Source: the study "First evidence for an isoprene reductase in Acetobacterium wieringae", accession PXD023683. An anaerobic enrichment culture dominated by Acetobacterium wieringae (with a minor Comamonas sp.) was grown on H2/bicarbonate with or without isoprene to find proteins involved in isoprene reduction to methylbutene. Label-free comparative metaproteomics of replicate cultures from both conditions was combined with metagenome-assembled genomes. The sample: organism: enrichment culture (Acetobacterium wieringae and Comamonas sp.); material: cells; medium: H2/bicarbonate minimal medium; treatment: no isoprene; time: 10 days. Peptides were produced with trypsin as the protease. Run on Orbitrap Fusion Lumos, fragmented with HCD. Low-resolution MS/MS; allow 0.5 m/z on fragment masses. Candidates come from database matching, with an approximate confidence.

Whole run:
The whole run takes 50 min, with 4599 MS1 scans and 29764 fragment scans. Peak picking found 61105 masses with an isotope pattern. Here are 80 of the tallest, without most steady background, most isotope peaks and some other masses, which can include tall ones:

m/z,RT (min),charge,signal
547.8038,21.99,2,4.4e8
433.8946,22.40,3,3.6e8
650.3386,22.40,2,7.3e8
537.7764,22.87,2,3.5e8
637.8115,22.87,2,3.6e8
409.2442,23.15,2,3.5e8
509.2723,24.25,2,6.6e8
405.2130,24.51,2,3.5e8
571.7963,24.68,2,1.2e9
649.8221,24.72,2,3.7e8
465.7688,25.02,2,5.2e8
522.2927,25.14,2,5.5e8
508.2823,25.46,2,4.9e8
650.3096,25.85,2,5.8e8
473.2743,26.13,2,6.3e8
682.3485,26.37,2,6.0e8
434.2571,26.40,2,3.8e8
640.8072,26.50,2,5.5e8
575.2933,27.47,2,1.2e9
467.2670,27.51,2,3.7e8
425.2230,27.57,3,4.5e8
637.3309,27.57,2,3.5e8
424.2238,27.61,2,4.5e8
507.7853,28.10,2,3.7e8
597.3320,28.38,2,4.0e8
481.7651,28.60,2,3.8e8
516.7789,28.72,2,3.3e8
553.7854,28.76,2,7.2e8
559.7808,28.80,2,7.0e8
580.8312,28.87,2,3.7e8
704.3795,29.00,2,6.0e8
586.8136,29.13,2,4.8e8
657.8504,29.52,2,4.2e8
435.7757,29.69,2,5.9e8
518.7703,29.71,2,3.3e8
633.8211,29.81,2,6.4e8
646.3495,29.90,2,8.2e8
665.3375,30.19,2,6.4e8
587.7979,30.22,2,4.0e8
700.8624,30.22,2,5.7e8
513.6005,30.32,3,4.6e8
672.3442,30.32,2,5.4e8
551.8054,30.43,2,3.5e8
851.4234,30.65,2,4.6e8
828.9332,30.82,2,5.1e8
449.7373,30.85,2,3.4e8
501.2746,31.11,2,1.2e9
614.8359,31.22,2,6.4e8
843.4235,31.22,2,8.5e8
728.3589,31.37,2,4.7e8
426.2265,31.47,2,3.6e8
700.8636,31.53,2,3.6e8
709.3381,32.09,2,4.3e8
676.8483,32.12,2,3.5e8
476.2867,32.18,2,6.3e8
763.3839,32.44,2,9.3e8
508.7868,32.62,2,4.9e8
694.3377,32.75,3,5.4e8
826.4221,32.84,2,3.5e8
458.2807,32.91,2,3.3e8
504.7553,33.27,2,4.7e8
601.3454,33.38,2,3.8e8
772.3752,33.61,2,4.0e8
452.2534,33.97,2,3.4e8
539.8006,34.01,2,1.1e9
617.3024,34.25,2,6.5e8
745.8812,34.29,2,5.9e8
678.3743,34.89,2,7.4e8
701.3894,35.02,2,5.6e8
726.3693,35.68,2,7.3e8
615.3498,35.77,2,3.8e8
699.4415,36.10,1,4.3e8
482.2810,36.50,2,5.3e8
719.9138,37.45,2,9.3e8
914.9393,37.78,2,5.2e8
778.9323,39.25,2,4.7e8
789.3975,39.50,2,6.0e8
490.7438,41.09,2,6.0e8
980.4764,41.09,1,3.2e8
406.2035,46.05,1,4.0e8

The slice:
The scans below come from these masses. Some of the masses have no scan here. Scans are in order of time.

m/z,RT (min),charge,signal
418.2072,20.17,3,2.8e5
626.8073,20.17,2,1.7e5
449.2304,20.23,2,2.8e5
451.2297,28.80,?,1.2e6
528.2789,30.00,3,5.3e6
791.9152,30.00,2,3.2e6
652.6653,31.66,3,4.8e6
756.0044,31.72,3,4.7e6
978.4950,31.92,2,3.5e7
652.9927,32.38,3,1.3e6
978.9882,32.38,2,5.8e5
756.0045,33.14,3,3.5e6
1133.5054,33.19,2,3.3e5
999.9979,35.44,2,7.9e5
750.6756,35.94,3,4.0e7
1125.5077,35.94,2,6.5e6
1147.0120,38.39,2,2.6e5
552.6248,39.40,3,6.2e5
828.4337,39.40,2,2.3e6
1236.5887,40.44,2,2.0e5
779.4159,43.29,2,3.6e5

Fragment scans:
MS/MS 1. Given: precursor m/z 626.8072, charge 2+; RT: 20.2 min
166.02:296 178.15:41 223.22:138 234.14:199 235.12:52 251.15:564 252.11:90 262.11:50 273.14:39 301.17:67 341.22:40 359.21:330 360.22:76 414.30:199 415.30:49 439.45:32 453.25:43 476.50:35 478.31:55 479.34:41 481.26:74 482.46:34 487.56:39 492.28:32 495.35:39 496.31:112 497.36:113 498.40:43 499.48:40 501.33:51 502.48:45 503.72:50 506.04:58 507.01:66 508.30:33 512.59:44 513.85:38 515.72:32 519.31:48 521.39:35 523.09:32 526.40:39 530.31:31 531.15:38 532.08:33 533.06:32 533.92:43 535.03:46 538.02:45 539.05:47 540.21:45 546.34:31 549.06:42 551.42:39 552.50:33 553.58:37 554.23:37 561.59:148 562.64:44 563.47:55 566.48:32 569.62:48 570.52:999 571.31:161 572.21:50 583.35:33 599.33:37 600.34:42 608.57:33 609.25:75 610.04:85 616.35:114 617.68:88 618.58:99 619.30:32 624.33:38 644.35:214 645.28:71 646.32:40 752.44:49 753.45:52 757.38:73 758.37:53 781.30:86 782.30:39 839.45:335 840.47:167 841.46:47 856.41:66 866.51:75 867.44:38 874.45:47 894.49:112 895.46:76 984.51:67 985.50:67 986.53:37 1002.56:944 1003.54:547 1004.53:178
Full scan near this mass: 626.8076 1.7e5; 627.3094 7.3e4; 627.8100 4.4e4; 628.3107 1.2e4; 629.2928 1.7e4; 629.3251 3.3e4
Candidate sequences:
#1 IHYSQQHPDK	99%
What each peak is:
223.22	a2
234.14	b2-NH3
251.15	b2
262.11	y2
341.22	y3-H2O
359.21	y3
360.22	y3 iso1
414.30	b3
415.30	b3 iso1
478.31	y4-H2O
496.31	y4
501.33	b4
570.52	y9++
617.68	p-H2O++
624.33	y5
752.44	y6
757.38	b6
839.45	y7
840.47	y7 iso1
894.49	b7
895.46	b7 iso1
984.51	y8-H2O
1002.56	y8
1003.54	y8 iso1

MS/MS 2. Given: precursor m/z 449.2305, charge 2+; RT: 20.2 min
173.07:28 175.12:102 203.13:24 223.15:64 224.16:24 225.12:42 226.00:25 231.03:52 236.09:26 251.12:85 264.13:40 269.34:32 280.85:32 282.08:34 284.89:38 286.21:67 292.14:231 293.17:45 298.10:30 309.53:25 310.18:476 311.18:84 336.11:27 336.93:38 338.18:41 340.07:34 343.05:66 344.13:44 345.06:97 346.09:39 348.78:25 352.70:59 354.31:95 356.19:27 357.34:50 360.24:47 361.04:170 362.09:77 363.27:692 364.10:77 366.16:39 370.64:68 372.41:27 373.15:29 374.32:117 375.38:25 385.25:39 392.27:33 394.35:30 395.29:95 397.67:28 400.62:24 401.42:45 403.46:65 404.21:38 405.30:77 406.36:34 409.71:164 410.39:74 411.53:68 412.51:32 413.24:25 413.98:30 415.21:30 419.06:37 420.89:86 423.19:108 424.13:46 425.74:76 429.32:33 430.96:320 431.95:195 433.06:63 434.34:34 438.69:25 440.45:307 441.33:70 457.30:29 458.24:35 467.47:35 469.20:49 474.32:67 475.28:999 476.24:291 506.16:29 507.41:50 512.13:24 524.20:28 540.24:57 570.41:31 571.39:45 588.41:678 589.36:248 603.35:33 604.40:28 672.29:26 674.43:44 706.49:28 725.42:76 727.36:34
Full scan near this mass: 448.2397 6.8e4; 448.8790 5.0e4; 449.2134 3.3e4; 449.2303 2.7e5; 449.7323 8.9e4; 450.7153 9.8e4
Candidate sequences:
#1 GDHLTAQR	99%
What each peak is:
173.07	b2
175.12	y1
292.14	b3-H2O
310.18	b3
363.27	y6++
374.32	y3
375.38	y3 iso1
420.89	y7++
423.19	b4
440.45	p-H2O++
457.30	y4-H2O
475.28	y4
476.24	y4 iso1
524.20	b5
570.41	y5-H2O
588.41	y5
589.36	y5 iso1
725.42	y6

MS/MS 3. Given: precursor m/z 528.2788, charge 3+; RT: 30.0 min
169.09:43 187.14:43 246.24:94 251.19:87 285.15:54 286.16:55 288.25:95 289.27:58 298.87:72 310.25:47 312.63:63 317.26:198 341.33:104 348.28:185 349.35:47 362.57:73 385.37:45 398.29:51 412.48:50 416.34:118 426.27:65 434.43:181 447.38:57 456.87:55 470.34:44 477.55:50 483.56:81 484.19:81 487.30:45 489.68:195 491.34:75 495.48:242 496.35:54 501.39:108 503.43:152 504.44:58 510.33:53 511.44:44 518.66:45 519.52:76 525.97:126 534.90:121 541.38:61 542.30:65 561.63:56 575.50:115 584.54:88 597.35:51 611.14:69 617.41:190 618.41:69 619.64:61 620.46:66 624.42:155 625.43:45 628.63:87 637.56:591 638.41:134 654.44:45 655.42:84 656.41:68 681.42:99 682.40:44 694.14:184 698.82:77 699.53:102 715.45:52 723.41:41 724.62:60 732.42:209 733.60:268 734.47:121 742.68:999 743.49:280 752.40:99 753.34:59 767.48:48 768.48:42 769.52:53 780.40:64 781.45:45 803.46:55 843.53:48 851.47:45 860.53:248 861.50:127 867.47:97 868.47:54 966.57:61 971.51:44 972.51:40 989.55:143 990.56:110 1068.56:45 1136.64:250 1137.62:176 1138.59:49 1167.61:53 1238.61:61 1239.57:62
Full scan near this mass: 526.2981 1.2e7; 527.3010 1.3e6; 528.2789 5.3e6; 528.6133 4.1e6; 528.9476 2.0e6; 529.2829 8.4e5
Candidate sequences:
#1 VPLHFEGADNSVAVK	99%
What each peak is:
246.24	y2
310.25	b3
317.26	y3
398.29	y4-H2O
416.34	y4
426.27	b8++
447.38	b4
484.19	b9++
495.48	y10++
503.43	y5
504.44	y5 iso1
575.50	b11-H2O++
584.54	b11++
617.41	y6
618.41	y6 iso1
637.56	y12++
694.14	y13++
715.45	y7-NH3
723.41	b6
732.42	y7
733.60	y14-H2O++
742.68	y14++
780.40	b7
803.46	y8
851.47	b8
860.53	y9
861.50	y9 iso1
966.57	b9
971.51	y10-H2O
989.55	y10
990.56	y10 iso1
1136.64	y11
1137.62	y11 iso1
1167.61	b11

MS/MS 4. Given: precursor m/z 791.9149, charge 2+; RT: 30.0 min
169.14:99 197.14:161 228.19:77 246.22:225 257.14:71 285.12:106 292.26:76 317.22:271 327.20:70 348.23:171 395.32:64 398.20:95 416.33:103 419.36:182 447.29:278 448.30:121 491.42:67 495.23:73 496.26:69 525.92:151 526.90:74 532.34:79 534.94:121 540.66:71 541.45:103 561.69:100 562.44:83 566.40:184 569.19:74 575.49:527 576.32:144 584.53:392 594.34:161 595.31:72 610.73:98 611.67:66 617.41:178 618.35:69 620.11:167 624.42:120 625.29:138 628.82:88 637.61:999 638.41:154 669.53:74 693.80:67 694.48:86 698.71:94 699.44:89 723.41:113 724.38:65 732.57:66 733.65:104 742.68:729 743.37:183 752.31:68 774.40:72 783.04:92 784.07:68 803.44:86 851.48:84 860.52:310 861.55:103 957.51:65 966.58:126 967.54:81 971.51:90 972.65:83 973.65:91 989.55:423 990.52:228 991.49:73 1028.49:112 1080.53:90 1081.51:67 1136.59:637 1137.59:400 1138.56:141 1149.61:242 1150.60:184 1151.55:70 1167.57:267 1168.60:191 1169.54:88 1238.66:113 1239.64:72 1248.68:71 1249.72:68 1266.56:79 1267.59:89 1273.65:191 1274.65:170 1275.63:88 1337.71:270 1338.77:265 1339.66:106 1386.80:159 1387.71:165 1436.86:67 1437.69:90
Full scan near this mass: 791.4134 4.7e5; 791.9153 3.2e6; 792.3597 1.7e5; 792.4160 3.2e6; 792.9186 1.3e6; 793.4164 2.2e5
Same neutral mass as scan 3, in a different charge state and at about the same time. The peaks in common include scan 3's y8, y9, y10, y10++, y11, y12++, y13++ and y14++.
Candidate sequences:
#1 VPLHFEGADNSVAVK	99%
What each peak is:
169.14	a2
197.14	b2
228.19	y2-H2O
246.22	y2
292.26	b3-H2O
317.22	y3
416.33	y4
419.36	a4
447.29	b4
495.23	y10++
566.40	a5
575.49	b11-H2O++
584.53	b11++
594.34	b5
595.31	b5 iso1
617.41	y6
618.35	y6 iso1
637.61	y12++
693.80	y13++
723.41	b6
724.38	b6 iso1
732.57	y7
742.68	y14++
783.04	p-H2O++
803.44	y8
851.48	b8
860.52	y9
861.55	y9 iso1
966.58	b9
967.54	b9 iso1
971.51	y10-H2O
989.55	y10
990.52	y10 iso1
1080.53	b10
1081.51	b10 iso1
1136.59	y11
1137.59	y11 iso1
1149.61	b11-H2O
1167.57	b11
1168.60	b11 iso1
1238.66	a12
1248.68	b12-H2O
1266.56	b12
1273.65	y12
1274.65	y12 iso1
1337.71	b13
1338.77	b13 iso1
1386.80	y13
1387.71	y13 iso1
1436.86	b14

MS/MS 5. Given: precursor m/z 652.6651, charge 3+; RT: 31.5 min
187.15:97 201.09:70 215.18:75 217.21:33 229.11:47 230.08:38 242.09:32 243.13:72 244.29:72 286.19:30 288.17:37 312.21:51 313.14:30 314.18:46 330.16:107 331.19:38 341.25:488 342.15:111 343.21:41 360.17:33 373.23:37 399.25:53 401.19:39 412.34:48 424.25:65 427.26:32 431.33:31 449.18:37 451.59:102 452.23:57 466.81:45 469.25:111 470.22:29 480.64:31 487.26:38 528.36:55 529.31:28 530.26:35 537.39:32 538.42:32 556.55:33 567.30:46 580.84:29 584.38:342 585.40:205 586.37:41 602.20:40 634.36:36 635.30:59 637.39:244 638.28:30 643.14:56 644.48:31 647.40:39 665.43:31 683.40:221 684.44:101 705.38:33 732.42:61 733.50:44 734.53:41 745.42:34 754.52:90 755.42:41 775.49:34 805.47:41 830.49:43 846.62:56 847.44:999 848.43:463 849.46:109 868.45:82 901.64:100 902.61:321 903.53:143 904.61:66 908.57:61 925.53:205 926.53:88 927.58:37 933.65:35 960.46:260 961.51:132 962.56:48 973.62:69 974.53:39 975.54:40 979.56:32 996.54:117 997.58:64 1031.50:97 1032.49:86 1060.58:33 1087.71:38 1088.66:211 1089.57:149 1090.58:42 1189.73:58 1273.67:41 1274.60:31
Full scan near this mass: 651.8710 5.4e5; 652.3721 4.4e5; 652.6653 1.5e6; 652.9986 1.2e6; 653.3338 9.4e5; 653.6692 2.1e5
Candidate sequences:
#1 RLEEGFDIAGNAVDGAPPK	99%
What each peak is:
341.25	y3
399.25	b3
412.34	y4
469.25	y5
470.22	y5 iso1
528.36	b4
584.38	y6
637.39	b12++
665.43	y7-H2O
683.40	y7
684.44	y7 iso1
732.42	b6
754.52	y8
755.42	y8 iso1
847.44	b7
848.43	b7 iso1
868.45	y9
925.53	y10
926.53	y10 iso1
960.46	b8
961.51	b8 iso1
996.54	y11
997.58	y11 iso1
1031.50	b9
1088.66	b10
1089.57	b10 iso1
1273.67	b12
1274.60	b12 iso1

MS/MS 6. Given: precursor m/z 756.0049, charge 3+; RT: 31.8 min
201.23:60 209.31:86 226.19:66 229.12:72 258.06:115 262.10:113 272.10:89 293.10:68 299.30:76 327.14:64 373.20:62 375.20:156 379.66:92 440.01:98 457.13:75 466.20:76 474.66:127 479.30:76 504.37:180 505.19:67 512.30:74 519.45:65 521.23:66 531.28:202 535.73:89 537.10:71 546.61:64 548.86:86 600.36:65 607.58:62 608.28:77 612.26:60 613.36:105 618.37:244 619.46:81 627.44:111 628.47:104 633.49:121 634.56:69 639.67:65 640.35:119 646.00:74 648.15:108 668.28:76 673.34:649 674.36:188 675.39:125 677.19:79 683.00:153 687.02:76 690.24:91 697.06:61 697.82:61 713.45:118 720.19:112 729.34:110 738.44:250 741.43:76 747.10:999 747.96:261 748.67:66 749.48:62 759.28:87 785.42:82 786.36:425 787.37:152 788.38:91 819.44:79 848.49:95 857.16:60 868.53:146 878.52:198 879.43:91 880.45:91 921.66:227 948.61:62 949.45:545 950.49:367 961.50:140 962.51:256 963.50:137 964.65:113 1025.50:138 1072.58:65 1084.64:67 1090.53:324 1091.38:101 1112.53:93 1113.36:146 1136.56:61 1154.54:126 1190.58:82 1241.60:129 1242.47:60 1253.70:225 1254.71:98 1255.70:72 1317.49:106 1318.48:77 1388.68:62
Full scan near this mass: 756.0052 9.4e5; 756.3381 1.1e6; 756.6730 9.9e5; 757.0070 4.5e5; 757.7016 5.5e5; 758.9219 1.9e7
Candidate sequences:
#1 TREGNDLYYEM[+15.9949]MESGVIDK	90%
#2 TREGNDLYYEMM[+15.9949]ESGVIDK	10%
What each peak is for the first candidate:
258.06	b2
262.10	y2
375.20	y3
504.37	y9-H2O++
531.28	y5
600.36	y6-H2O
612.26	b10-H2O++
618.37	y6
619.46	y6 iso1
673.34	b6
674.36	b6 iso1
786.36	b7
787.37	b7 iso1
868.53	b14++
878.52	y8
879.43	y8 iso1
949.45	b8
950.49	b8 iso1
1025.50	y9
1112.53	b9
1136.56	y10-H2O
1154.54	y10
1241.60	b10
1242.47	b10 iso1
1317.49	y11
1318.48	y11 iso1
1388.68	b11

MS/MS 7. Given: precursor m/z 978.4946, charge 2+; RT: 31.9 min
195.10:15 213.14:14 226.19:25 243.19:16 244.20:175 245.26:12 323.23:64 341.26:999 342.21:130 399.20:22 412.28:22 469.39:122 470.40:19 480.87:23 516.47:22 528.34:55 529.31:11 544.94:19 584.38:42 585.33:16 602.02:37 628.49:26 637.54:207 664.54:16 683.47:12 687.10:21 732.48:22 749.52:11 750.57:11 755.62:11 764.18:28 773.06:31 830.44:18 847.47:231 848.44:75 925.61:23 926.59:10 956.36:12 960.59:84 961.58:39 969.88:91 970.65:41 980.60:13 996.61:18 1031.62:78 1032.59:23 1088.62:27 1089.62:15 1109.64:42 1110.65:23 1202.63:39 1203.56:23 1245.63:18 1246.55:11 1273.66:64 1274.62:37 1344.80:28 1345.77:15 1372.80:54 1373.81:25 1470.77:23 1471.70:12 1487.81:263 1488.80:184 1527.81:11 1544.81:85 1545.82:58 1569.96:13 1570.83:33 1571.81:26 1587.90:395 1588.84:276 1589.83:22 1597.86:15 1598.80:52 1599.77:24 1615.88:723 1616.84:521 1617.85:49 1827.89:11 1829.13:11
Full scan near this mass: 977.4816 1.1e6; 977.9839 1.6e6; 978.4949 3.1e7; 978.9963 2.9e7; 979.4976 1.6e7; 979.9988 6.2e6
Same neutral mass as scan 5, in a different charge state and at about the same time. Shared peaks include scan 5's b12, b12++, y3, y4, y5, y6, y7 and y10.
Candidate sequences:
#1 RLEEGFDIAGNAVDGAPPK	99%
What each peak is:
226.19	y2-H2O
244.20	y2
323.23	y3-H2O
341.26	y3
399.20	b3
412.28	y4
469.39	y5
470.40	y5 iso1
516.47	b9++
528.34	b4
529.31	b4 iso1
584.38	y6
637.54	b12++
683.47	y7
732.48	b6
773.06	b15++
830.44	b7-NH3
847.47	b7
848.44	b7 iso1
925.61	y10
926.59	y10 iso1
960.59	b8
961.58	b8 iso1
969.88	p-H2O++
1031.62	b9
1032.59	b9 iso1
1088.62	b10
1089.62	b10 iso1
1109.64	y12
1110.65	y12 iso1
1202.63	b11
1203.56	b11 iso1
1273.66	b12
1274.62	b12 iso1
1344.80	a13
1372.80	b13
1373.81	b13 iso1
1470.77	b14-NH3
1471.70	b14-NH3 iso1
1487.81	b14
1488.80	b14 iso1
1527.81	b15-NH3
1544.81	b15
1545.82	b15 iso1
1587.90	a16
1597.86	b16-H2O
1598.80	b16-NH3
1599.77	b16-NH3 iso1
1615.88	b16
1616.84	b16 iso1

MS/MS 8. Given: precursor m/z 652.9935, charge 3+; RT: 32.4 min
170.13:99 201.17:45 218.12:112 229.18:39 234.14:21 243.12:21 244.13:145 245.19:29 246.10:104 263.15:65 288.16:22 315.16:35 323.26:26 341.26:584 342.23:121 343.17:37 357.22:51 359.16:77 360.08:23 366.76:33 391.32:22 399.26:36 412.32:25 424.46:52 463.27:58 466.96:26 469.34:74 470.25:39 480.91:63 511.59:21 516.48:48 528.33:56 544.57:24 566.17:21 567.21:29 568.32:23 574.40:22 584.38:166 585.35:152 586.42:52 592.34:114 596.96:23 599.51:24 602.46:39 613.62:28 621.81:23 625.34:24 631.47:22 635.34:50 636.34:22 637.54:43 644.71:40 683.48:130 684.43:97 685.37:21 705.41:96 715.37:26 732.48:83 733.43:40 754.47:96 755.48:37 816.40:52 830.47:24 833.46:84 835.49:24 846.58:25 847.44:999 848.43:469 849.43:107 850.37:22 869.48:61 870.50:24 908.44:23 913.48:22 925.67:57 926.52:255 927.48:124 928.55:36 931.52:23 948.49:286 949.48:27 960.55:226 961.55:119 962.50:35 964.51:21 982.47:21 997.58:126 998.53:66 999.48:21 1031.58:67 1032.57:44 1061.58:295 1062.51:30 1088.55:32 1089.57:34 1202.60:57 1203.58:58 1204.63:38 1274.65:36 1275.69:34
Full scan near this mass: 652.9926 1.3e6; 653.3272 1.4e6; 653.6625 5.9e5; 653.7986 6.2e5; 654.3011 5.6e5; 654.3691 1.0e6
Compared with scan 7, the neutral mass is about 0.98 Da heavier. Shared peaks include scan 7's b9, b10, y2, y3, y4, y5, y6 and y7.
Candidate sequences:
#1 RLEEGFDIAGN[+0.9840]AVDGAPPK	98%
What each peak is:
244.13	y2
323.26	y3-H2O
341.26	y3
399.26	b3
412.32	y4
469.34	y5
528.33	b4
584.38	y6
602.46	b11++
683.48	y7
732.48	b6
733.43	b6 iso1
754.47	y8
755.48	y8 iso1
830.47	b7-NH3
847.44	b7
848.43	b7 iso1
869.48	y9
870.50	y9 iso1
926.52	y10
927.48	y10 iso1
960.55	b8
961.55	b8 iso1
997.58	y11
998.53	y11 iso1
1031.58	b9
1032.57	b9 iso1
1088.55	b10
1203.58	b11
1204.63	b11 iso1
1274.65	b12
1275.69	b12 iso1

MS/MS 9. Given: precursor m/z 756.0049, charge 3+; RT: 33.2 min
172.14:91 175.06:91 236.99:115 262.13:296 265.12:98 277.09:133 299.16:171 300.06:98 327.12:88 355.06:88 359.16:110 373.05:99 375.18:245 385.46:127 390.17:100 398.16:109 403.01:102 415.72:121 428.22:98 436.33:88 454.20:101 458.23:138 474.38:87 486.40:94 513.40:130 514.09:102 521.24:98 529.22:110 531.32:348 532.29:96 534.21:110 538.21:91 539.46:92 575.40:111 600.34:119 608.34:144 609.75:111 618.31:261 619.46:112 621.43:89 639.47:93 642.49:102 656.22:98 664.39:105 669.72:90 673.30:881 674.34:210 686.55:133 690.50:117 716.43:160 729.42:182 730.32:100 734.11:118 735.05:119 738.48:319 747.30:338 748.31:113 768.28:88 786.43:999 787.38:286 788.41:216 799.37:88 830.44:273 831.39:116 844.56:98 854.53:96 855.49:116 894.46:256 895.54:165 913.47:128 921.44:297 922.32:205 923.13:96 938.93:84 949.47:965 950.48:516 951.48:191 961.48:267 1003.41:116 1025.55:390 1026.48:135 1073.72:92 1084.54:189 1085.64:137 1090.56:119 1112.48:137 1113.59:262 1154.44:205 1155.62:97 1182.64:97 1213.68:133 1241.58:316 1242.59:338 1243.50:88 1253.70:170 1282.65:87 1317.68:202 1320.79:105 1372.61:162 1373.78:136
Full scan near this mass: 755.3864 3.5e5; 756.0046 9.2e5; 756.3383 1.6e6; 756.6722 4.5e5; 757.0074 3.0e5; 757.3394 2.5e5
The same precursor as scan 6. A modification may sit on another residue here, which would move the fragments between the two sites. The peaks in common include that scan's b10, y2, y3, y5, y6, y9, y10 and y11.
Candidate sequences:
#1 TREGNDLYYEMM[+15.9949]ESGVIDK	99%
What each peak is:
262.13	y2
375.18	y3
474.38	y4
531.32	y5
532.29	y5 iso1
600.34	y6-H2O
618.31	y6
619.46	y6 iso1
621.43	b10++
673.30	b6
674.34	b6 iso1
729.42	y7-H2O
730.32	y7-H2O iso1
747.30	y7
748.31	y7 iso1
786.43	b7
787.38	b7 iso1
894.46	y8
895.54	y8 iso1
921.44	a8
949.47	b8
950.48	b8 iso1
1003.41	b17++
1025.55	y9
1026.48	y9 iso1
1112.48	b9
1154.44	y10
1155.62	y10 iso1
1241.58	b10
1317.68	y11
1372.61	b11
1373.78	b11 iso1

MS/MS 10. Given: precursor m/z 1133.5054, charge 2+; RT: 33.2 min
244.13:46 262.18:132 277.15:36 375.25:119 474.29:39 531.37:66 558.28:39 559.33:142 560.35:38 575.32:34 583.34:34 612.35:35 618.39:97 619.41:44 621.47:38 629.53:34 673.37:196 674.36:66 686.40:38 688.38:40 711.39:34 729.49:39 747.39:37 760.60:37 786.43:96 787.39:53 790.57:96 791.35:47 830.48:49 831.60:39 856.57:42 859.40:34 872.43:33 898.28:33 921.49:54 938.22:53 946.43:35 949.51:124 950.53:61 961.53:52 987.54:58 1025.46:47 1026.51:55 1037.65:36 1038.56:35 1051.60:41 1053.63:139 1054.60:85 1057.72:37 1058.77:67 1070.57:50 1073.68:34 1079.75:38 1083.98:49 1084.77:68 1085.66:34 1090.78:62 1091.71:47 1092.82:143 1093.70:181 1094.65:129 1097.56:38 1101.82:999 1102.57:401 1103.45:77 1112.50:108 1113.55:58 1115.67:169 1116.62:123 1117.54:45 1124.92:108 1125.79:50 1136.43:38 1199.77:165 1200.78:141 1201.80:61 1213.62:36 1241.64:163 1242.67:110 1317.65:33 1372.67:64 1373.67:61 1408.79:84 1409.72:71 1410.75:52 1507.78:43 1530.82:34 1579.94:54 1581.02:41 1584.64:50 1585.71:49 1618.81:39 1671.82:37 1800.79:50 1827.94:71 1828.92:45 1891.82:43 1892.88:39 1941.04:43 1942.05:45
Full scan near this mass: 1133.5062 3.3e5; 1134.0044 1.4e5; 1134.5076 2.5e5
Same neutral mass as scan 6, at another charge. A modification may sit on another residue here, which would move the fragments between the two sites. The peaks in common include that scan's b9, b10, y2, y3, y5, y6, y9 and y11.
Candidate sequences:
#1 TREGNDLYYEMM[+15.9949]ESGVIDK	95%
What each peak is:
244.13	y2-H2O
262.18	y2
375.25	y3
474.29	y4
531.37	y5
558.28	b5
618.39	y6
619.41	y6 iso1
673.37	b6
674.36	b6 iso1
729.49	y7-H2O
747.39	y7
786.43	b7
787.39	b7 iso1
921.49	a8
949.51	b8
950.53	b8 iso1
1025.46	y9
1112.50	b9
1113.55	b9 iso1
1213.62	a10
1241.64	b10
1242.67	b10 iso1
1317.65	y11
1372.67	b11
1373.67	b11 iso1
1891.82	b16
1892.88	b16 iso1

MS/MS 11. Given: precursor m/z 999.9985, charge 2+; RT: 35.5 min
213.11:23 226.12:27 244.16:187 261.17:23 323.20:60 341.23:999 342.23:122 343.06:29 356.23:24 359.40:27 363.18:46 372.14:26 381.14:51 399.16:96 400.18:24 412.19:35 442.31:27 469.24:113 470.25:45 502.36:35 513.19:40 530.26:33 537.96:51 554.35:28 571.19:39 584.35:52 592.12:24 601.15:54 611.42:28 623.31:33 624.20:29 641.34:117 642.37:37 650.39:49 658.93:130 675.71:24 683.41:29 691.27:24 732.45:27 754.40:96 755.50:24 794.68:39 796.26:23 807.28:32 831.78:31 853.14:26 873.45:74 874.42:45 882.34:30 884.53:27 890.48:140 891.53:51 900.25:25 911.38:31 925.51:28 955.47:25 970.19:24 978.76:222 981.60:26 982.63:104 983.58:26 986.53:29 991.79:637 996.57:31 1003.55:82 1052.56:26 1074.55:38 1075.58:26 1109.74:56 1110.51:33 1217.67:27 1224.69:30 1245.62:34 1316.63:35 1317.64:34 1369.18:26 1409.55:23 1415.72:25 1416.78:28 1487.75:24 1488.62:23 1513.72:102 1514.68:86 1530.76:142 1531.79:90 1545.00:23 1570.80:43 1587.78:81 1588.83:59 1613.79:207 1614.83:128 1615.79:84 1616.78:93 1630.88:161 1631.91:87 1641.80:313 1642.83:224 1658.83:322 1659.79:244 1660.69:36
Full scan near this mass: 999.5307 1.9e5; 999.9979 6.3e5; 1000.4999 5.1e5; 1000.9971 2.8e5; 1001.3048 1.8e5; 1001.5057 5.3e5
Relative to scan 7, the neutral mass is about 43.01 Da heavier. The peaks in common include scan 7's y2, y3, y4, y5, y6, y7, y10 and y12. Moved by the same mass: scan 7's b3 to 442.31, b7 to 890.48, b8 to 1003.55, b9 to 1074.55, b11 to 1245.62.
Candidate sequences:
#1 [+43.0058]-RLEEGFDIAGNAVDGAPPK	55%
#2 something else	45%
What each peak is:
226.12	y2-H2O
244.16	y2
323.20	y3-H2O
341.23	y3
412.19	y4
442.31	b3
469.24	y5
470.25	y5 iso1
554.35	b4-NH3
584.35	y6
611.42	b5-NH3
658.93	b12++
683.41	y7
754.40	y8
755.50	y8 iso1
873.45	b7-NH3
874.42	b7-NH3 iso1
890.48	b7
891.53	b7 iso1
925.51	y10
986.53	b8-NH3
996.57	y11
1003.55	b8
1074.55	b9
1075.58	b9 iso1
1109.74	y12
1224.69	y13
1245.62	b11
1316.63	b12
1317.64	b12 iso1
1415.72	b13
1513.72	b14-NH3
1514.68	b14-NH3 iso1
1530.76	b14
1531.79	b14 iso1
1570.80	b15-NH3
1587.78	b15
1588.83	b15 iso1
1630.88	a16
1641.80	b16-NH3
1642.83	b16-NH3 iso1
1658.83	b16
1659.79	b16 iso1

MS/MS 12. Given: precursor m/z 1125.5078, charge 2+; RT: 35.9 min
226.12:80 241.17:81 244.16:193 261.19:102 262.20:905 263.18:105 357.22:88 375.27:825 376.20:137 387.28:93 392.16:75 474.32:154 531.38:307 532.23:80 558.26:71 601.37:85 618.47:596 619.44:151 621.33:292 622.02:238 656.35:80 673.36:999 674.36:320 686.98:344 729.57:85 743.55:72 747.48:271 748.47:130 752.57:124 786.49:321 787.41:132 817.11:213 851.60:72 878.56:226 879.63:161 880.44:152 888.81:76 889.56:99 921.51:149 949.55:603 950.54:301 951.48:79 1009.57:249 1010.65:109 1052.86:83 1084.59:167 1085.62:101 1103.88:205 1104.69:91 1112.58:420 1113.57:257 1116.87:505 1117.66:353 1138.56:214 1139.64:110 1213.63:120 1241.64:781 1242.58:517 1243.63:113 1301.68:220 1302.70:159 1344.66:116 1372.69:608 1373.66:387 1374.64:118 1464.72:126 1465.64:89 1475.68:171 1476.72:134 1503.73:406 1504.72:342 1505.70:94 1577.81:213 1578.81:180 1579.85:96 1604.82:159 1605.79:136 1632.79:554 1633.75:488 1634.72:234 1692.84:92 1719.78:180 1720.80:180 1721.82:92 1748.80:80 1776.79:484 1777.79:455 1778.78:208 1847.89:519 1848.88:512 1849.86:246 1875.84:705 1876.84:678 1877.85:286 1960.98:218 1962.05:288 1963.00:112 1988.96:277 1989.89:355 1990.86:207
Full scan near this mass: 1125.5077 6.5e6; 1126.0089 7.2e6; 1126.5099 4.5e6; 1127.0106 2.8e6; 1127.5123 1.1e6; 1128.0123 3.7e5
Compared with scan 6, this peptide measures about 15.99 Da lighter. Shared peaks include that scan's b8, b9, b10, y2, y3, y5, y6 and y8. Moved by the same mass: that scan's b11 to 1372.69, y9 to 1009.57, y10 to 1138.56, y11 to 1301.68.
Candidate sequences:
#1 TREGNDLYYEMMESGVIDK	99%
What each peak is:
241.17	b2-NH3
244.16	y2-H2O
262.20	y2
357.22	y3-H2O
375.27	y3
376.20	y3 iso1
387.28	b3
474.32	y4
531.38	y5
532.23	y5 iso1
558.26	b5
601.37	y6-NH3
618.47	y6
619.44	y6 iso1
621.33	b10++
656.35	b6-NH3
673.36	b6
674.36	b6 iso1
686.98	b11++
743.55	b12-H2O++
747.48	y7
748.47	y7 iso1
752.57	b12++
786.49	b7
787.41	b7 iso1
817.11	b13++
851.60	b14-H2O++
878.56	y8
879.63	y8 iso1
888.81	b15++
921.51	a8
949.55	b8
950.54	b8 iso1
1009.57	y9
1010.65	y9 iso1
1084.59	a9
1112.58	b9
1113.57	b9 iso1
1116.87	p-H2O++
1138.56	y10
1139.64	y10 iso1
1213.63	a10
1241.64	b10
1242.58	b10 iso1
1301.68	y11
1302.70	y11 iso1
1344.66	a11
1372.69	b11
1373.66	b11 iso1
1464.72	y12
1465.64	y12 iso1
1475.68	a12
1503.73	b12
1504.72	b12 iso1
1577.81	y13
1578.81	y13 iso1
1632.79	b13
1633.75	b13 iso1
1692.84	y14
1719.78	b14
1720.80	b14 iso1
1748.80	a15
1776.79	b15
1777.79	b15 iso1
1875.84	b16
1876.84	b16 iso1
1960.98	a17
1988.96	b17
1989.89	b17 iso1

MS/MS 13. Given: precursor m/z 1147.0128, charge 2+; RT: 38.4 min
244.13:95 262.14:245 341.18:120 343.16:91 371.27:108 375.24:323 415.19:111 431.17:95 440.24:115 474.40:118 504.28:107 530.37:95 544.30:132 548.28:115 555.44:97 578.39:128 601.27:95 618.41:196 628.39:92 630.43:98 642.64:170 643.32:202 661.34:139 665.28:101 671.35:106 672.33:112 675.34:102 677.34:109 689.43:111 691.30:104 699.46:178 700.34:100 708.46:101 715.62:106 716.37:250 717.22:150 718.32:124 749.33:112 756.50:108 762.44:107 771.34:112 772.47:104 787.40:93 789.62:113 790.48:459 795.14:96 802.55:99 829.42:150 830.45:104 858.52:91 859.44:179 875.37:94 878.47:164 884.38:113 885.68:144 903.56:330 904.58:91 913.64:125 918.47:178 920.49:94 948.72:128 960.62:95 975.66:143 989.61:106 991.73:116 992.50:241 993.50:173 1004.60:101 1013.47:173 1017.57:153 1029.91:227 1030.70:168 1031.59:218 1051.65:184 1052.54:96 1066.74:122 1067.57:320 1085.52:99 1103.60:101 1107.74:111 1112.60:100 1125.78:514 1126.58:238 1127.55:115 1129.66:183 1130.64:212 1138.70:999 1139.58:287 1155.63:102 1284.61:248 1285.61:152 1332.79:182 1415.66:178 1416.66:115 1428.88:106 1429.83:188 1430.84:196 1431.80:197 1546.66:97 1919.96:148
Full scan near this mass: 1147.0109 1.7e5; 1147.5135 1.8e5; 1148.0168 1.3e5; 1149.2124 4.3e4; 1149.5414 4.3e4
Compared with scan 12, this peptide measures about 43.01 Da heavier. Shared peaks include scan 12's y2, y3, y4, y6 and y8. Moved by the same mass: scan 12's b5 to 601.27, b6 to 716.37, b7 to 829.42, b8 to 992.50, b9 to 1155.63.
Candidate sequences:
#1 [+43.0058]-TREGNDLYYEMMESGVIDK	55%
#2 something else	45%
What each peak is:
262.14	y2
375.24	y3
474.40	y4
601.27	b5
618.41	y6
716.37	b6
717.22	b6 iso1
789.62	y13++
829.42	b7
878.47	y8
992.50	b8
993.50	b8 iso1
1155.63	b9
1284.61	b10
1285.61	b10 iso1
1415.66	b11
1416.66	b11 iso1
1546.66	b12

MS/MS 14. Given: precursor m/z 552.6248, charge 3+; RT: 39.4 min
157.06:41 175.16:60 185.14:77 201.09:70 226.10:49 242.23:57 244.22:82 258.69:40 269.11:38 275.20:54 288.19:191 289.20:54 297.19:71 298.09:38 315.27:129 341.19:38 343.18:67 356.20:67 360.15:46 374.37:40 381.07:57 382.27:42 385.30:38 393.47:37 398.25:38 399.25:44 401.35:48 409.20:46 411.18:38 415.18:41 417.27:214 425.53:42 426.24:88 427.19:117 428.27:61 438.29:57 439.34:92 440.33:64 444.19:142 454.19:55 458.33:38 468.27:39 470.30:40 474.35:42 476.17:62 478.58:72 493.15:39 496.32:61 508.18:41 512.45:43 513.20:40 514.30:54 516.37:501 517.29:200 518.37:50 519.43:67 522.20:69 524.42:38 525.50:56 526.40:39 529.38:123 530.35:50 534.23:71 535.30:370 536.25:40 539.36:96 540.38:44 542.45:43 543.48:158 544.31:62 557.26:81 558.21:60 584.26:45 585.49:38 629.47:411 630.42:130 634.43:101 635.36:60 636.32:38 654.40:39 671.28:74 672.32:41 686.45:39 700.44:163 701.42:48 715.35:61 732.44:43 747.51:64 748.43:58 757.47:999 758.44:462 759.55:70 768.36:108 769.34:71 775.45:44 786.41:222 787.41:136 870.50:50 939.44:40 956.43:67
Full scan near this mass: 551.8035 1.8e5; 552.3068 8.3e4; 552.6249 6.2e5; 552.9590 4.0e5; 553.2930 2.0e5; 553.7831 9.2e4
Candidate sequences:
#1 ENAELNDLGALVEIR	99%
What each peak is:
175.16	y1
226.10	b2-H2O
244.22	b2
288.19	y2
315.27	y5++ or b3
399.25	y3-H2O
417.27	y3
426.24	b4-H2O
427.19	b4-NH3
444.19	b4
516.37	y4
517.29	y4 iso1
539.36	b5-H2O
540.38	b5-H2O iso1
557.26	b5
629.47	y5
630.42	y5 iso1
671.28	b6
672.32	b6 iso1
700.44	y6
701.42	y6 iso1
757.47	y7
758.44	y7 iso1
768.36	b7-H2O
786.41	b7
787.41	b7 iso1
870.50	y8
956.43	b9

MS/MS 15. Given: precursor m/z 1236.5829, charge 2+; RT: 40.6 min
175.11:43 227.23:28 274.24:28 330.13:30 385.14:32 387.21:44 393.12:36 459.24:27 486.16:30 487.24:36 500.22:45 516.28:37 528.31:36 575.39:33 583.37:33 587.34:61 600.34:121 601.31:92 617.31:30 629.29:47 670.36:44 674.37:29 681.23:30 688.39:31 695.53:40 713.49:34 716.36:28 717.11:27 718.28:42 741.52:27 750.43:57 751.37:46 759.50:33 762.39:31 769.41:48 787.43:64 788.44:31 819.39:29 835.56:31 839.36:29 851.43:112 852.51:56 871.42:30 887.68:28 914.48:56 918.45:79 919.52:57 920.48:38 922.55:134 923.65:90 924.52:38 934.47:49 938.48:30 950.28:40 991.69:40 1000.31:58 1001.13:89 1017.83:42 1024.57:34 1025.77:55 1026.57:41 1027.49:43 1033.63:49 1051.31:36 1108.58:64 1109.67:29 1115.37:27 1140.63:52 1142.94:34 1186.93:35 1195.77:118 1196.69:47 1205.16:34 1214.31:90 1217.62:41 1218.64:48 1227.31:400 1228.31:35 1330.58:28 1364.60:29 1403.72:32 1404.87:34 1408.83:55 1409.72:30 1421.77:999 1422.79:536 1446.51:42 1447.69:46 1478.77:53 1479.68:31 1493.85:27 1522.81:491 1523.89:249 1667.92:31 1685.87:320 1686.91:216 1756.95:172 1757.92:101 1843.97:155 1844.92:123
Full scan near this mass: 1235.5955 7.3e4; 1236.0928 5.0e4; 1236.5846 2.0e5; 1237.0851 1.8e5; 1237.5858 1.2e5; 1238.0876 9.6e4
Candidate sequences:
#1 GLVDDESAYTPESWAIYAEVVR selected as M+2	50%
#2 DVREVMGVM[+15.9949]ELGDAAIATSGDYR selected as M+1	5%
#3 something else	45%
What each peak is for the first candidate:
175.11	y1
274.24	y2
385.14	b4
500.22	b5
629.29	b6
688.39	a7
716.36	b7
759.50	a8
769.41	b8-H2O
787.43	b8
788.44	b8 iso1
922.55	a9
950.28	b9
1051.31	b10
1364.60	b13

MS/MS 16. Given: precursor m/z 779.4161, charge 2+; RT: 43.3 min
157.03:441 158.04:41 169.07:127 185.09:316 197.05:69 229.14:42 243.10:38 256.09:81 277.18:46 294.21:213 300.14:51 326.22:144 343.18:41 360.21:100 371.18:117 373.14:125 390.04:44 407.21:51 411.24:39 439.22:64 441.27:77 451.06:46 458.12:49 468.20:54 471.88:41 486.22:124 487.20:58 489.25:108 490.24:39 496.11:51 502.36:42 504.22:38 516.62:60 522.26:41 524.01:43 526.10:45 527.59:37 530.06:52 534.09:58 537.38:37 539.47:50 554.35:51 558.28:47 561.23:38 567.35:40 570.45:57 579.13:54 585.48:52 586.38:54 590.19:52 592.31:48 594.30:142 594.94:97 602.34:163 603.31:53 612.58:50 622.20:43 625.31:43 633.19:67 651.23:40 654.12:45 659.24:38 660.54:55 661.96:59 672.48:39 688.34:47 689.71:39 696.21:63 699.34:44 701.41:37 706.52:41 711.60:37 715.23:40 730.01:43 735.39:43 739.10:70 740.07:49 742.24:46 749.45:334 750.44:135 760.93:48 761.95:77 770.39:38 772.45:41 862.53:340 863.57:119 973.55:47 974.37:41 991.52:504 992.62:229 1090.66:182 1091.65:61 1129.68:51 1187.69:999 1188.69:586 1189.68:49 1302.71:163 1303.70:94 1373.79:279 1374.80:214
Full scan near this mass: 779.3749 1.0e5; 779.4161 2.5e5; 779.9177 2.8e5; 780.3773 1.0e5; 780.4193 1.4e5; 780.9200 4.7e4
Candidate sequences:
#1 AIADPVELFLEANR	99%
What each peak is:
157.03	a2 or y1-H2O
185.09	b2
256.09	b3
360.21	y3
371.18	b4
468.20	b5
489.25	y4
490.24	y4 iso1
567.35	b6
594.30	y10++
602.34	y5
603.31	y5 iso1
749.45	y6
750.44	y6 iso1
862.53	y7
863.57	y7 iso1
973.55	y8-H2O
991.52	y8
992.62	y8 iso1
1090.66	y9
1091.65	y9 iso1
1187.69	y10
1188.69	y10 iso1
1302.71	y11
1303.70	y11 iso1
1373.79	y12
1374.80	y12 iso1

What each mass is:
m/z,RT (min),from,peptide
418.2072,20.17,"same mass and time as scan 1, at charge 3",IHYSQQHPDK
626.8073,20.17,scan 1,IHYSQQHPDK
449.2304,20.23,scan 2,GDHLTAQR
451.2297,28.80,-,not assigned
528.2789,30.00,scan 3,VPLHFEGADNSVAVK
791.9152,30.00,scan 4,VPLHFEGADNSVAVK
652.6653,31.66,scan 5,RLEEGFDIAGNAVDGAPPK
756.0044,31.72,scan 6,TREGNDLYYEM[+15.9949]MESGVIDK (site uncertain)
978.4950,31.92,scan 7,RLEEGFDIAGNAVDGAPPK
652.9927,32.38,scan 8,RLEEGFDIAGN[+0.9840]AVDGAPPK
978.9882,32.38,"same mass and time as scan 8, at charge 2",RLEEGFDIAGN[+0.9840]AVDGAPPK
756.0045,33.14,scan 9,TREGNDLYYEMM[+15.9949]ESGVIDK
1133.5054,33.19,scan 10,TREGNDLYYEMM[+15.9949]ESGVIDK
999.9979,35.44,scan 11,[+43.0058]-RLEEGFDIAGNAVDGAPPK (uncertain)
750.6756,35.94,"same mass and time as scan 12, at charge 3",TREGNDLYYEMMESGVIDK
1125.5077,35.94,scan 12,TREGNDLYYEMMESGVIDK
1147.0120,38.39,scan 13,[+43.0058]-TREGNDLYYEMMESGVIDK (uncertain)
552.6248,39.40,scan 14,ENAELNDLGALVEIR
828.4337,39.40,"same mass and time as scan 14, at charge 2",ENAELNDLGALVEIR
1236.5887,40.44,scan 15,GLVDDESAYTPESWAIYAEVVR selected as M+2 (uncertain)
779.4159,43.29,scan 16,AIADPVELFLEANR